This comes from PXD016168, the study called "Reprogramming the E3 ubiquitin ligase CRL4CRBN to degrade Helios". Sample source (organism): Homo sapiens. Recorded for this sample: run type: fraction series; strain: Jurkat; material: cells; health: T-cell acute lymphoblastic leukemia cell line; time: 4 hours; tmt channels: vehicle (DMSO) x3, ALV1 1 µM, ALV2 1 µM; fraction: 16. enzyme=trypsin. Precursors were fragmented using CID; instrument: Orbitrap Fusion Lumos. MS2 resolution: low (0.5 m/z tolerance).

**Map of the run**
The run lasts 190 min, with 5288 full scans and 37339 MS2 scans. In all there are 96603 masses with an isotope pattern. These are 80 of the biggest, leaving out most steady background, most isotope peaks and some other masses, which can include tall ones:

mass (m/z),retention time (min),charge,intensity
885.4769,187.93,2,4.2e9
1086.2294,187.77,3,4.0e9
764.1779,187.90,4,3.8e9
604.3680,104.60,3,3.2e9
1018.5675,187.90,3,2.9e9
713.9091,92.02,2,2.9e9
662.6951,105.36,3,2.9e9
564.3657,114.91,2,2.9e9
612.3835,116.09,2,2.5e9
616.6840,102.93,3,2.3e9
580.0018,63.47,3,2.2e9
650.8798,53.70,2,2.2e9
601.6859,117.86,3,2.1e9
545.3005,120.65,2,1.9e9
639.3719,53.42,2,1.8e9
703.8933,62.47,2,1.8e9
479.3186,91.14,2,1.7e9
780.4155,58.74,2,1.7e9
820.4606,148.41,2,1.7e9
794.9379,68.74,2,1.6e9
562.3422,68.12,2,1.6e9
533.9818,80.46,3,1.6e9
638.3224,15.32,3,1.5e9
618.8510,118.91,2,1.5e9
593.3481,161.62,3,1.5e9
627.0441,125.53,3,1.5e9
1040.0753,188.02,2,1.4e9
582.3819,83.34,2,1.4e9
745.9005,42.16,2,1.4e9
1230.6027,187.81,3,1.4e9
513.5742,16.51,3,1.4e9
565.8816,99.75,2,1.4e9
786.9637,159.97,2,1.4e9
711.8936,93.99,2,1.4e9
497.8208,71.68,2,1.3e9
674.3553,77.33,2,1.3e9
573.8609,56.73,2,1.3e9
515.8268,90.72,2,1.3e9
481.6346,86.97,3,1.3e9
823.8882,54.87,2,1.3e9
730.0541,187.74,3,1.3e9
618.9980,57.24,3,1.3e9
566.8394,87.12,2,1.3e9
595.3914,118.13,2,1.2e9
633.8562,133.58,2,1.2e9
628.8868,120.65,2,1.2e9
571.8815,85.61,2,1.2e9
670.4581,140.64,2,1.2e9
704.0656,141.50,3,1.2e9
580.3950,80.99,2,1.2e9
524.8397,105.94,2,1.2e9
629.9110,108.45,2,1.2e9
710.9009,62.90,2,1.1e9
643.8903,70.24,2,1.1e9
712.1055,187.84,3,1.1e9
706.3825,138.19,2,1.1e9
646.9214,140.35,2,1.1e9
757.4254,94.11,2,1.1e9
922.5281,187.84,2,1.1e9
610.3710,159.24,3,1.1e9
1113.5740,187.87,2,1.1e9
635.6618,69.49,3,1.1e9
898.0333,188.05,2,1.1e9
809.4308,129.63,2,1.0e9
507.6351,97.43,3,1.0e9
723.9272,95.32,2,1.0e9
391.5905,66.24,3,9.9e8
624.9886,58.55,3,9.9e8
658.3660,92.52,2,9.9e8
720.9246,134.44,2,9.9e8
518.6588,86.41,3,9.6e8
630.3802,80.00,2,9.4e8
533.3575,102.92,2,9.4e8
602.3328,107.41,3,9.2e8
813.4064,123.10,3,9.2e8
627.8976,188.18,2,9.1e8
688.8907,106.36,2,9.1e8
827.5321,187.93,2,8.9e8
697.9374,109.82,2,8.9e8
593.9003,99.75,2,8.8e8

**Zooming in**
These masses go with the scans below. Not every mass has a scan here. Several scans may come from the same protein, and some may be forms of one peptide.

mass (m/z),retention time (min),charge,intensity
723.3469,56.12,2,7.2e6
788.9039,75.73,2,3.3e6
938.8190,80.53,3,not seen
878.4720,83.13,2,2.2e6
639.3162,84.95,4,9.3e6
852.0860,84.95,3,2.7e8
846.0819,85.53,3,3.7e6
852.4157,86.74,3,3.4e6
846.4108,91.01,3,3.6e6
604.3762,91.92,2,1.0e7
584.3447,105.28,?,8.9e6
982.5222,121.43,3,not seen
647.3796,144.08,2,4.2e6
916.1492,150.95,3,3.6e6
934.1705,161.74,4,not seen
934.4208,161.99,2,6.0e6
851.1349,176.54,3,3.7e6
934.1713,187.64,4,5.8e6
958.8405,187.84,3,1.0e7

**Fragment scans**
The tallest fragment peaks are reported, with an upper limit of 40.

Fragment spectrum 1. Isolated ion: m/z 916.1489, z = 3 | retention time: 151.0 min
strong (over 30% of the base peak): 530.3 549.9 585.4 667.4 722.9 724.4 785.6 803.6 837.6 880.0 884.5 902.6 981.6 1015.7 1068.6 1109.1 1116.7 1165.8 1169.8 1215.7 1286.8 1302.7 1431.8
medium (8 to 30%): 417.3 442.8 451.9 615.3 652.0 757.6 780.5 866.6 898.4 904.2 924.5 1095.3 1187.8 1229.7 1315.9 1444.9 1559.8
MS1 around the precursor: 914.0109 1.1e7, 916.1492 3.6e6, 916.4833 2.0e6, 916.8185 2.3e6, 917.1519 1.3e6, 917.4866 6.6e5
Interpretation: (tmt)-NLSASTVLTAQESFSGSLGHLQNR [high]
Source protein: Dual specificity protein kinase TTK (TTK, P33981)
Explained peaks:
- y3, 417.3
- b7++, 451.9
- y4, 530.3
- b4, 615.3
- y12++, 652.0
- y5, 667.4
- b12++, 722.9
- y6, 724.4
- b13-H2O++, 757.6
- y14++, 780.5
- b6, 803.6
- y7, 837.6
- y16++, 866.6
- b7, 902.6
- y8, 924.5
- y9, 981.6
- b8, 1015.7
- y10, 1068.6
- b20++, 1109.1
- b9, 1116.7
- b21++, 1165.8
- b10-H2O, 1169.8
- b10, 1187.8
- y11, 1215.7
- b22++, 1229.7
- b23++, 1286.8
- y12, 1302.7
- b11, 1315.9
- y13, 1431.8
- b12, 1444.9
- y14, 1559.8

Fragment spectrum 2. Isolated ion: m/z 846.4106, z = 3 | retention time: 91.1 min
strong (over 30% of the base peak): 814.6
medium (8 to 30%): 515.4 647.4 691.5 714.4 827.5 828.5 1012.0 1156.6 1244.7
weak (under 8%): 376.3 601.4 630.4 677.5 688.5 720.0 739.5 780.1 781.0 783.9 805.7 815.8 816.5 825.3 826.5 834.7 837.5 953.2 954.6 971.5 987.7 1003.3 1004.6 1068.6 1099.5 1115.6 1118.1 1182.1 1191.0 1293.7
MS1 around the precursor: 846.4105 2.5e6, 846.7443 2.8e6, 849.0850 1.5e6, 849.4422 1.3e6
Interpretation: (tmt)-EIELLC(cam)QEHGQEN(-nh3)DDLVQR [medium]
Source protein: Microtubule-associated protein RP/EB family member 2 (MAPRE2, Q15555), if the peptide is right
Explained peaks:
- y4, 515.4
- b3, 601.4
- y5, 630.4
- y11++, 647.4
- b9++, 691.5
- b4, 714.4
- b10++, 720.0
- b11++, 783.9
- b5, 827.5
- y8, 971.5
- b6, 987.7
- b15++, 1012.0
- b16++, 1068.6
- y9, 1099.5
- b7, 1115.6
- b17++, 1118.1
- y10, 1156.6
- b18++, 1182.1
- b8, 1244.7
- y11, 1293.7

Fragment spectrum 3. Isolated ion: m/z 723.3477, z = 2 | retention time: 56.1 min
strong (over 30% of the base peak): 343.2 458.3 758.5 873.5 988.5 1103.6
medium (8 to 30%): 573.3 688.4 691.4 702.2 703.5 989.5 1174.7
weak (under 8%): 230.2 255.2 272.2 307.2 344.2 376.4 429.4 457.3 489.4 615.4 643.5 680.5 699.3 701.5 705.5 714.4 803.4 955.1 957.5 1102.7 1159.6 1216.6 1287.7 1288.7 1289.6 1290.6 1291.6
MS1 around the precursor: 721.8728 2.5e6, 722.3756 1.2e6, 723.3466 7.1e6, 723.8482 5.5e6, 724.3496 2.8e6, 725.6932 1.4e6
Interpretation: (tmt)-GGLWDDDDAPR [high]
Source protein: DNA polymerase delta catalytic subunit (POLD1, P28340)
Explained peaks:
- y2-NH3, 255.2
- y2, 272.2
- y3, 343.2
- a3, 429.4
- b3, 457.3
- y4, 458.3
- y5, 573.3
- a4, 615.4
- b4, 643.5
- y6, 688.4
- p-H2O++, 714.4
- b5, 758.5
- y7, 803.4
- b6, 873.5
- b7, 988.5
- y8, 989.5
- y9, 1102.7
- b8, 1103.6
- y10, 1159.6
- b9, 1174.7

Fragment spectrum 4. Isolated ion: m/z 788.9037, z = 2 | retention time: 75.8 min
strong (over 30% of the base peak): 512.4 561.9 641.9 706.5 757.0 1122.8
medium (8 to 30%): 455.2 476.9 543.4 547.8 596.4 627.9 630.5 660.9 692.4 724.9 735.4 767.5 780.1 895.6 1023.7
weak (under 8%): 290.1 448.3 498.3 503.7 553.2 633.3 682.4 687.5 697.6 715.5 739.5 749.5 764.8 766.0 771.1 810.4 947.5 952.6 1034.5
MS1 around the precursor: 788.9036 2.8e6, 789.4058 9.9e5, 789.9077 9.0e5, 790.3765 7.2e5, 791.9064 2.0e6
Interpretation: (tmt)-TVLSHQGAVC(cam)EF [high]
Source protein: DNA polymerase delta catalytic subunit (POLD1, P28340)
Explained peaks:
- y3, 455.2
- b7++, 476.9
- b8++, 512.4
- b3, 543.4
- b9++, 561.9
- b4, 630.5
- b10++, 641.9
- y6, 682.4
- b11++, 706.5
- a5, 739.5
- b5-H2O, 749.5
- b5, 767.5
- p-H2O++, 780.1
- y7, 810.4
- b6, 895.6
- y8, 947.5
- b7, 952.6
- b8, 1023.7
- y9, 1034.5
- b9, 1122.8

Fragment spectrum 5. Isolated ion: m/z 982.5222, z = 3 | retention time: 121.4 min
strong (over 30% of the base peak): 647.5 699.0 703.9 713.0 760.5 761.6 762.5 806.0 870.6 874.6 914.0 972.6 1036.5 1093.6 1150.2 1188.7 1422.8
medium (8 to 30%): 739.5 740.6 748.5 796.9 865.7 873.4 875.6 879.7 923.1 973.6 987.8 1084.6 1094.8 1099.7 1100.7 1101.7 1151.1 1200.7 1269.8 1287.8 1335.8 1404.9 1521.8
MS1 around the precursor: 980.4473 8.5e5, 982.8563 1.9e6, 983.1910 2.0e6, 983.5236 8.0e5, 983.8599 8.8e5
Interpretation: (tmt)-TTVTELPQTSHVSFSEPDIPSSK(tmt) [high]
Source protein: Protein downstream neighbor of Son (DONSON, Q9NYP3)
Explained peaks:
- y4, 647.5
- b11++, 713.0
- y5, 760.5
- b12++, 762.5
- b13-H2O++, 796.9
- b13++, 806.0
- b14-H2O++, 870.6
- y14++, 873.4
- b6, 874.6
- y6, 875.6
- b14++, 879.7
- b15-H2O++, 914.0
- b15++, 923.1
- y7, 972.6
- y7 isotope, 973.6
- b16++, 987.8
- y17++ or b17++, 1036.5
- b8, 1099.7
- b8 isotope, 1100.7
- y8, 1101.7
- b19++, 1150.2
- y9, 1188.7
- b9, 1200.7
- b10-H2O, 1269.8
- b10, 1287.8
- y10, 1335.8
- y11, 1422.8
- y12, 1521.8

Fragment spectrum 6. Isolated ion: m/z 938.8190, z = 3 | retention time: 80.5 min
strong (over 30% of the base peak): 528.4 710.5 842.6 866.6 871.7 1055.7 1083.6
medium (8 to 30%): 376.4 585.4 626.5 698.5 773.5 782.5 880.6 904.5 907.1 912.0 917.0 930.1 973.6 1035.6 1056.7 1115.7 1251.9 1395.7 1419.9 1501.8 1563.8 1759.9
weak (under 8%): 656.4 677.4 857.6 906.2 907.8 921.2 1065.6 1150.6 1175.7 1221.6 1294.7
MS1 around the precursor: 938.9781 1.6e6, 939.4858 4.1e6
Interpretation: TPTPSTPGDTQPNTPAPVPPAEDGIK(tmt) [fairly high]
Source protein: Chromodomain-helicase-DNA-binding protein 4 (CHD4, Q14839)
Explained peaks:
- y1, 376.4
- y8++ or y3-H2O, 528.4
- b6, 585.4
- y10++, 626.5
- b14++, 698.5
- y12++, 710.5
- b16-H2O++ or y5-NH3, 773.5
- b16++, 782.5
- y15-H2O++, 857.6
- y15++, 866.6
- b18-H2O++, 871.7
- b18++, 880.6
- y8, 1055.7
- y8 isotope, 1056.7
- b11-H2O, 1065.6
- b11, 1083.6
- y20++, 1115.7
- y10, 1251.9
- b13, 1294.7
- b14, 1395.7
- y12, 1419.9
- b16, 1563.8
- b18, 1759.9

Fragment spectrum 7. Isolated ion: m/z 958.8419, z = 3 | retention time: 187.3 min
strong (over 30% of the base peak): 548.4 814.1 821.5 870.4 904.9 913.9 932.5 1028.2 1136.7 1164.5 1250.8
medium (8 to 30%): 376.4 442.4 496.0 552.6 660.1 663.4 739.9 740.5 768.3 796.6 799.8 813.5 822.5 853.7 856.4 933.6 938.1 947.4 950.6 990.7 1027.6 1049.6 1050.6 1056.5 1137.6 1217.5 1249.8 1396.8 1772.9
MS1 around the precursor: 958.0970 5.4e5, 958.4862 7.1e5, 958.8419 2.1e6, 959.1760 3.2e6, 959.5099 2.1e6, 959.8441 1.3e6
Interpretation: (tmt)-VLPSGIGHITNC(cam)FLSVEGTDGDK(tmt) [high]
Source protein: Mitofusin-1 (MFN1, Q8IWA4)
Explained peaks:
- y1, 376.4
- b2, 442.4
- b8++, 496.0
- y3, 548.4
- b9++, 552.6
- b11++, 660.1
- y4, 663.4
- b12++, 739.9
- b6, 796.6
- b13++, 813.5
- y6, 821.5
- y6 isotope, 822.5
- b7, 853.7
- b14++, 870.4
- b15++, 913.9
- y7-H2O, 932.5
- y7-H2O isotope, 933.6
- y7, 950.6
- b8, 990.7
- b17++, 1027.6
- y8, 1049.6
- y8 isotope, 1050.6
- b18++, 1056.5
- y9, 1136.7
- y9 isotope, 1137.6
- b20++, 1164.5
- y21++, 1217.5
- y10, 1249.8
- y11, 1396.8

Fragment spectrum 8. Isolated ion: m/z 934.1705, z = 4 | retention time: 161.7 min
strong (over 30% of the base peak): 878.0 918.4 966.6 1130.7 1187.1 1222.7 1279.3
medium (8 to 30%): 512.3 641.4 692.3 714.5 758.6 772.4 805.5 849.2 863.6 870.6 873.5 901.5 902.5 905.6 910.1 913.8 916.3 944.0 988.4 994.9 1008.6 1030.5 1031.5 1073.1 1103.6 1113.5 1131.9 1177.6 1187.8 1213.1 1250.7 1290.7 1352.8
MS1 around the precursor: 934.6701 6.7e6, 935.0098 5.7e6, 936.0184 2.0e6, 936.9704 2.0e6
Against scan 3, the neutral mass is about 2287.97 Da heavier. The peaks in common include that scan's b5, b6 and b8.
Interpretation: (tmt)-GGLWDDDDAPRPSQFEEDLALM(ox)EEMEAEHR [fairly high]; (tmt)-GGLWDDDDAPRPSQFEEDLALMEEM(ox)EAEHR [very low]
The peaks do not settle the modification site.
Source protein: DNA polymerase delta catalytic subunit (POLD1, P28340)
Explained peaks (best match):
- y4, 512.3
- y5, 641.4
- b11++, 714.5
- b5, 758.6
- y6, 772.4
- b14++, 870.6
- b6, 873.5
- y22+++, 878.0
- y7, 901.5
- y7 isotope, 902.5
- b15++, 944.0
- b16++, 1008.6
- y8, 1030.5
- y8 isotope, 1031.5
- b17++, 1073.1
- b8, 1103.6
- b18++, 1130.7
- y9, 1177.6
- b19++, 1187.1
- b20++, 1222.7
- b21++, 1279.3
- y10, 1290.7
- b22++, 1352.8

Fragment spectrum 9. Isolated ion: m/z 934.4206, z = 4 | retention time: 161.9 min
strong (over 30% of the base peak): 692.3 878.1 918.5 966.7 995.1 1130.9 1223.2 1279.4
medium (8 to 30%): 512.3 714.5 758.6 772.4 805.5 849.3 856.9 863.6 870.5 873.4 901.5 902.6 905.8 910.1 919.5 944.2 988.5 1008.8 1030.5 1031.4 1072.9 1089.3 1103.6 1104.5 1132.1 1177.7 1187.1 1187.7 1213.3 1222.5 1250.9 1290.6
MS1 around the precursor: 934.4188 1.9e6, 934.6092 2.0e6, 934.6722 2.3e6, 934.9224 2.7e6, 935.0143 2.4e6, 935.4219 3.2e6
Interpretation: (tmt)-GGLWDDDDAPRPSQFEEDLALM(ox)EEMEAEHR via the M+1 peak [fairly high]; (tmt)-GGLWDDDDAPRPSQFEEDLALMEEM(ox)EAEHR via the M+1 peak [very low]
The peaks do not settle the modification site.
Source protein: DNA polymerase delta catalytic subunit (POLD1, P28340)
Explained peaks (best match):
- y4, 512.3
- b11++, 714.5
- b5, 758.6
- y6, 772.4
- b14++, 870.5
- b6, 873.4
- y22+++, 878.1
- y7, 901.5
- b15++, 944.2
- b7, 988.5
- b16++, 1008.8
- y8, 1030.5
- y8 isotope, 1031.4
- b8, 1103.6
- b8 isotope, 1104.5
- b18++, 1130.9
- y9, 1177.7
- b19++, 1187.1
- b20++, 1222.5
- b21++, 1279.4
- y10, 1290.6

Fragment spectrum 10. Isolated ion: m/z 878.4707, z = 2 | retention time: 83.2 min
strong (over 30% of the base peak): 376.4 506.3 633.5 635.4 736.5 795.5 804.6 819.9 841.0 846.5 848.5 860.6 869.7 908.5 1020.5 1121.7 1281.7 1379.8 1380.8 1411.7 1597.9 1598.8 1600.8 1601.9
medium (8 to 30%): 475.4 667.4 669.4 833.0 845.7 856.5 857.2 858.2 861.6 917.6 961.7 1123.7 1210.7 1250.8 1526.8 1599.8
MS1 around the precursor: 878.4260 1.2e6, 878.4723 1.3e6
Interpretation: (tmt)-FEEC(cam)ISQSAVK(tmt) [high]
Source protein: Mitofusin-1 (MFN1, Q8IWA4) (or a close relative)
Explained peaks:
- y1, 376.4
- y2, 475.4
- b2, 506.3
- y4, 633.5
- b3, 635.4
- b4, 795.5
- y6, 848.5
- p-H2O++, 869.7
- b5, 908.5
- y7, 961.7
- y8, 1121.7
- b7, 1123.7
- b8, 1210.7
- y9, 1250.8
- b9, 1281.7
- y10, 1379.8
- b10, 1380.8

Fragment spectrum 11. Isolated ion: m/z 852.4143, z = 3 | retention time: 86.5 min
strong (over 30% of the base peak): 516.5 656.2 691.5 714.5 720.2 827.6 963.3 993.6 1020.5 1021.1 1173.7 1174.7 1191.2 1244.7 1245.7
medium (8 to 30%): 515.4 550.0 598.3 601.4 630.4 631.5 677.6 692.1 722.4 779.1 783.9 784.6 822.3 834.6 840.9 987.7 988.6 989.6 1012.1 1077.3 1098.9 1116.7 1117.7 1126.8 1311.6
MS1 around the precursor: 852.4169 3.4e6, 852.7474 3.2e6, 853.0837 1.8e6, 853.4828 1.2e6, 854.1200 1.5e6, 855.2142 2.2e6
Interpretation: (tmt)-EIELLC(cam)QEHGQEN(deam)DDLVQR [low]; (tmt)-EIELLC(cam)QEHGQENDDLVQ(deam)R [very low]; (tmt)-EIELLC(cam)QEHGQ(deam)ENDDLVQR [very low]
The peaks do not settle the modification site.
Source protein: Microtubule-associated protein RP/EB family member 2 (MAPRE2, Q15555)
Explained peaks (best match):
- y4, 515.4
- b3, 601.4
- y5, 630.4
- y11++, 656.2
- b9++, 691.5
- b4, 714.5
- b10++, 720.2
- b11++, 783.9
- b5, 827.6
- b6, 987.7
- y8, 989.6
- b15-H2O++, 1012.1
- b15++, 1021.1
- y18++, 1098.9
- y10, 1174.7
- b18++, 1191.2
- b8, 1244.7
- b8 isotope, 1245.7
- y11, 1311.6

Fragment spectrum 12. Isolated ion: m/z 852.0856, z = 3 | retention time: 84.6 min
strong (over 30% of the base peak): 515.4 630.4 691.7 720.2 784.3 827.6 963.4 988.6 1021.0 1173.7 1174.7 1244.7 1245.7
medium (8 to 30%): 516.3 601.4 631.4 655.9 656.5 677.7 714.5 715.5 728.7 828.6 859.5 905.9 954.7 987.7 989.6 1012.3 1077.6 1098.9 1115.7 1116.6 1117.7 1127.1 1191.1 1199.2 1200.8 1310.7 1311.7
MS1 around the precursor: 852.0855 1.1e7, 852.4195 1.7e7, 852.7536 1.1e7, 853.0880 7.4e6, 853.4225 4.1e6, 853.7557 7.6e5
Interpretation: (tmt)-EIELLC(cam)QEHGQENDDLVQR [high]
Source protein: Microtubule-associated protein RP/EB family member 2 (MAPRE2, Q15555)
Explained peaks:
- y4, 515.4
- y4 isotope, 516.3
- b3, 601.4
- y5, 630.4
- y5 isotope, 631.4
- y11++, 655.9
- b9++, 691.7
- b4, 714.5
- b4 isotope, 715.5
- b10++ or y12++, 720.2
- b11++ or y13++, 784.3
- b5, 827.6
- b5 isotope, 828.6
- y7, 859.5
- b14++, 963.4
- b6, 987.7
- y8, 988.6
- y8 isotope, 989.6
- y18++, 1098.9
- b7, 1115.7
- y9, 1116.6
- y9 isotope, 1117.7
- y10, 1173.7
- y10 isotope, 1174.7
- b8, 1244.7
- b8 isotope, 1245.7
- y11, 1310.7
- y11 isotope, 1311.7

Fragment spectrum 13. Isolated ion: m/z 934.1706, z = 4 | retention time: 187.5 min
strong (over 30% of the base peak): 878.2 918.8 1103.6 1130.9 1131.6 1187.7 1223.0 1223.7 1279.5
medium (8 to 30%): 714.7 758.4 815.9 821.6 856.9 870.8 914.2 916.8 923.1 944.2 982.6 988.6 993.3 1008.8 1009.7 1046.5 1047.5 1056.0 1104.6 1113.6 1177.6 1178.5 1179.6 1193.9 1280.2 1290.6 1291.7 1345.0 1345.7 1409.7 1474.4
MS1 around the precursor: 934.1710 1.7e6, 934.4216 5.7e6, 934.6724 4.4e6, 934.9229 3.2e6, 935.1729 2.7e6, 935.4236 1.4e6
The same precursor as scan 8, but 26 min later. A modification may sit on another residue here, which would move the fragments between the two sites. Shared peaks include that scan's b14++, b15++, b16++, b20++, b21++, y9, y10 and y22+++.
Interpretation: (tmt)-GGLWDDDDAPRPSQFEEDLALMEEM(ox)EAEHR [fairly high]; (tmt)-GGLWDDDDAPRPSQFEEDLALM(ox)EEMEAEHR [very low]
The peaks do not settle the modification site.
Source protein: DNA polymerase delta catalytic subunit (POLD1, P28340)
Explained peaks (best match):
- b11++, 714.7
- b5, 758.4
- b14++, 870.8
- y22+++, 878.2
- b15++, 944.2
- b7, 988.6
- b16++, 1008.8
- y8, 1046.5
- b8, 1103.6
- b8 isotope, 1104.6
- b18++ or y28+++, 1130.9
- y9, 1177.6
- y9 isotope, 1178.5
- b20++, 1223.0
- b21++, 1279.5
- y10, 1290.6
- y10 isotope, 1291.7
- b22++, 1345.0

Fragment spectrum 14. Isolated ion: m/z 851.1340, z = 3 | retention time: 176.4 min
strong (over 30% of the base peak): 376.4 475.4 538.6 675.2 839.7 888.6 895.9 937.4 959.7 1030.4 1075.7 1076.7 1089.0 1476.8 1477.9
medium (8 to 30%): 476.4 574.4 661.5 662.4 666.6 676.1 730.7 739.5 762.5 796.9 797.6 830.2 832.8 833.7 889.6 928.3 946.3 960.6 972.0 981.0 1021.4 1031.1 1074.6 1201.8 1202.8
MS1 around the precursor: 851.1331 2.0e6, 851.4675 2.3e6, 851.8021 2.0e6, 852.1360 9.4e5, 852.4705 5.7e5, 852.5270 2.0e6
Interpretation: (tmt)-LIDFGIANQM(ox)QPDTTSVVK(tmt) [high]
Source protein: Dual specificity protein kinase TTK (TTK, P33981)
Explained peaks:
- y1, 376.4
- y2, 475.4
- y2 isotope, 476.4
- y8++, 538.6
- y3, 574.4
- y4, 661.5
- y4 isotope, 662.4
- b10++, 675.2
- y5, 762.5
- y12++, 796.9
- y13++, 832.8
- b6, 888.6
- b6 isotope, 889.6
- b14++, 895.9
- b15++, 946.3
- b7, 959.7
- y8, 1075.7
- y8 isotope, 1076.7
- b18++, 1089.0
- b9, 1201.8
- b11, 1476.8

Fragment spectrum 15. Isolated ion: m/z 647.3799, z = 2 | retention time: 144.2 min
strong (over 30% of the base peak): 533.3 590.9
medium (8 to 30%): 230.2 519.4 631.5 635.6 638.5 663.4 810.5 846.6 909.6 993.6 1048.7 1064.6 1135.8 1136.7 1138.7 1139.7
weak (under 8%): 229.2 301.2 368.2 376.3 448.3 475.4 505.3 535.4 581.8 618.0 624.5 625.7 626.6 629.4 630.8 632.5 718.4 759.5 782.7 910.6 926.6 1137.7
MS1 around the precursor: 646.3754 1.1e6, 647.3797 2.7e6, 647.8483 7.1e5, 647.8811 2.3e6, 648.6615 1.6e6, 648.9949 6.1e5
Interpretation: (tmt)-AFSQFVRPL [high]
Source protein: Chromodomain-helicase-DNA-binding protein 4 (CHD4, Q14839)
Explained peaks:
- y2, 229.2
- b1, 301.2
- y3-NH3, 368.2
- b2, 448.3
- b7++, 533.3
- b3, 535.4
- y5, 631.5
- p-H2O++, 638.5
- b4, 663.4
- y6, 759.5
- b5, 810.5
- y7, 846.6
- b6, 909.6
- b6 isotope, 910.6
- y8, 993.6
- b7-NH3, 1048.7

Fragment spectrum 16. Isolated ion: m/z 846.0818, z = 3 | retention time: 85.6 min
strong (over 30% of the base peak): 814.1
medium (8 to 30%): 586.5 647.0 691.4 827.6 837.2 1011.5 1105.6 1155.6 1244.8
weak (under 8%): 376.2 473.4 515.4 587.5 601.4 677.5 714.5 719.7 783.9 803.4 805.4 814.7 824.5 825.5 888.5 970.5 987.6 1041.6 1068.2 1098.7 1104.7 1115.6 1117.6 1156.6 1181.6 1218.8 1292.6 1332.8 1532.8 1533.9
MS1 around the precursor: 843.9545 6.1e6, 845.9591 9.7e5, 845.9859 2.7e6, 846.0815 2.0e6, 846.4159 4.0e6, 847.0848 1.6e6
Interpretation: (tmt)-EIELLC(cam)QEHGQEND(-h2o)DLVQR [low]; (tmt)-EIELLC(cam)QEHGQENDD(-h2o)LVQR [low]
The peaks do not settle the modification site.
Source protein: Microtubule-associated protein RP/EB family member 2 (MAPRE2, Q15555)
Explained peaks (best match):
- y4, 515.4
- b3, 601.4
- y11++, 647.0
- b9++, 691.4
- b4, 714.5
- b11++, 783.9
- y7-NH3, 824.5
- b5, 827.6
- y8, 970.5
- b6, 987.6
- b15++, 1011.5
- b16++, 1068.2
- b7, 1115.6
- b17++, 1117.6
- y10, 1155.6
- y10 isotope, 1156.6
- b18++, 1181.6
- b8, 1244.8
- y11, 1292.6
- y13-NH3, 1532.8
- y13-NH3 isotope, 1533.9

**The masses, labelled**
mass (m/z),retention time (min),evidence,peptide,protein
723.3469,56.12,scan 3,(tmt)-GGLWDDDDAPR,POLD1
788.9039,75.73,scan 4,(tmt)-TVLSHQGAVC(cam)EF,POLD1
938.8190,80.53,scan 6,TPTPSTPGDTQPNTPAPVPPAEDGIK(tmt),CHD4
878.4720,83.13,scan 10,(tmt)-FEEC(cam)ISQSAVK(tmt),MFN1 (or a close relative)
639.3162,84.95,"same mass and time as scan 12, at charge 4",(tmt)-EIELLC(cam)QEHGQENDDLVQR,MAPRE2
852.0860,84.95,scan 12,(tmt)-EIELLC(cam)QEHGQENDDLVQR,MAPRE2
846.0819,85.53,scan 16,(tmt)-EIELLC(cam)QEHGQEND(-h2o)DLVQR (site uncertain),MAPRE2
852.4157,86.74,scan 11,(tmt)-EIELLC(cam)QEHGQEN(deam)DDLVQR (site uncertain),MAPRE2
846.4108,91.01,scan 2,(tmt)-EIELLC(cam)QEHGQEN(-nh3)DDLVQR (uncertain),"MAPRE2, if the peptide is right"
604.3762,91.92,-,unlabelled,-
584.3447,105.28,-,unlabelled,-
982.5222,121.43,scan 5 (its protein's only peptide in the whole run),(tmt)-TTVTELPQTSHVSFSEPDIPSSK(tmt),DONSON (rests on one peptide)
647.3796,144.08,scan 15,(tmt)-AFSQFVRPL,CHD4
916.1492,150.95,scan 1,(tmt)-NLSASTVLTAQESFSGSLGHLQNR,TTK
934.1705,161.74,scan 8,(tmt)-GGLWDDDDAPRPSQFEEDLALM(ox)EEMEAEHR (site uncertain),POLD1
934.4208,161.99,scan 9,(tmt)-GGLWDDDDAPRPSQFEEDLALM(ox)EEMEAEHR via the M+1 peak (site uncertain),POLD1
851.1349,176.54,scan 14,(tmt)-LIDFGIANQM(ox)QPDTTSVVK(tmt),TTK
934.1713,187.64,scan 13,(tmt)-GGLWDDDDAPRPSQFEEDLALMEEM(ox)EAEHR (site uncertain),POLD1
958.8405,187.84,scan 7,(tmt)-VLPSGIGHITNC(cam)FLSVEGTDGDK(tmt),MFN1

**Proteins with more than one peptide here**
- Scans 1 and 14: 2 peptides of Dual specificity protein kinase TTK (TTK, P33981). These scans cover residues 202-225 and 662-680 of its 857 residues.
- Scans 3, 4, 8, 9 and 13: 3 peptides of DNA polymerase delta catalytic subunit (POLD1, P28340). These scans cover residues 20-49 and 1017-1028 of its 1107 residues.
- Scans 6 and 15: 2 peptides of Chromodomain-helicase-DNA-binding protein 4 (CHD4, Q14839). These scans cover residues 180-188 and 1540-1565 of its 1912 residues.
- Scans 7 and 10: 2 peptides of Mitofusin-1 (MFN1, Q8IWA4). These scans cover residues 100-122 and 324-334 of its 741 residues. 1 of the peptides could also come from a close relative.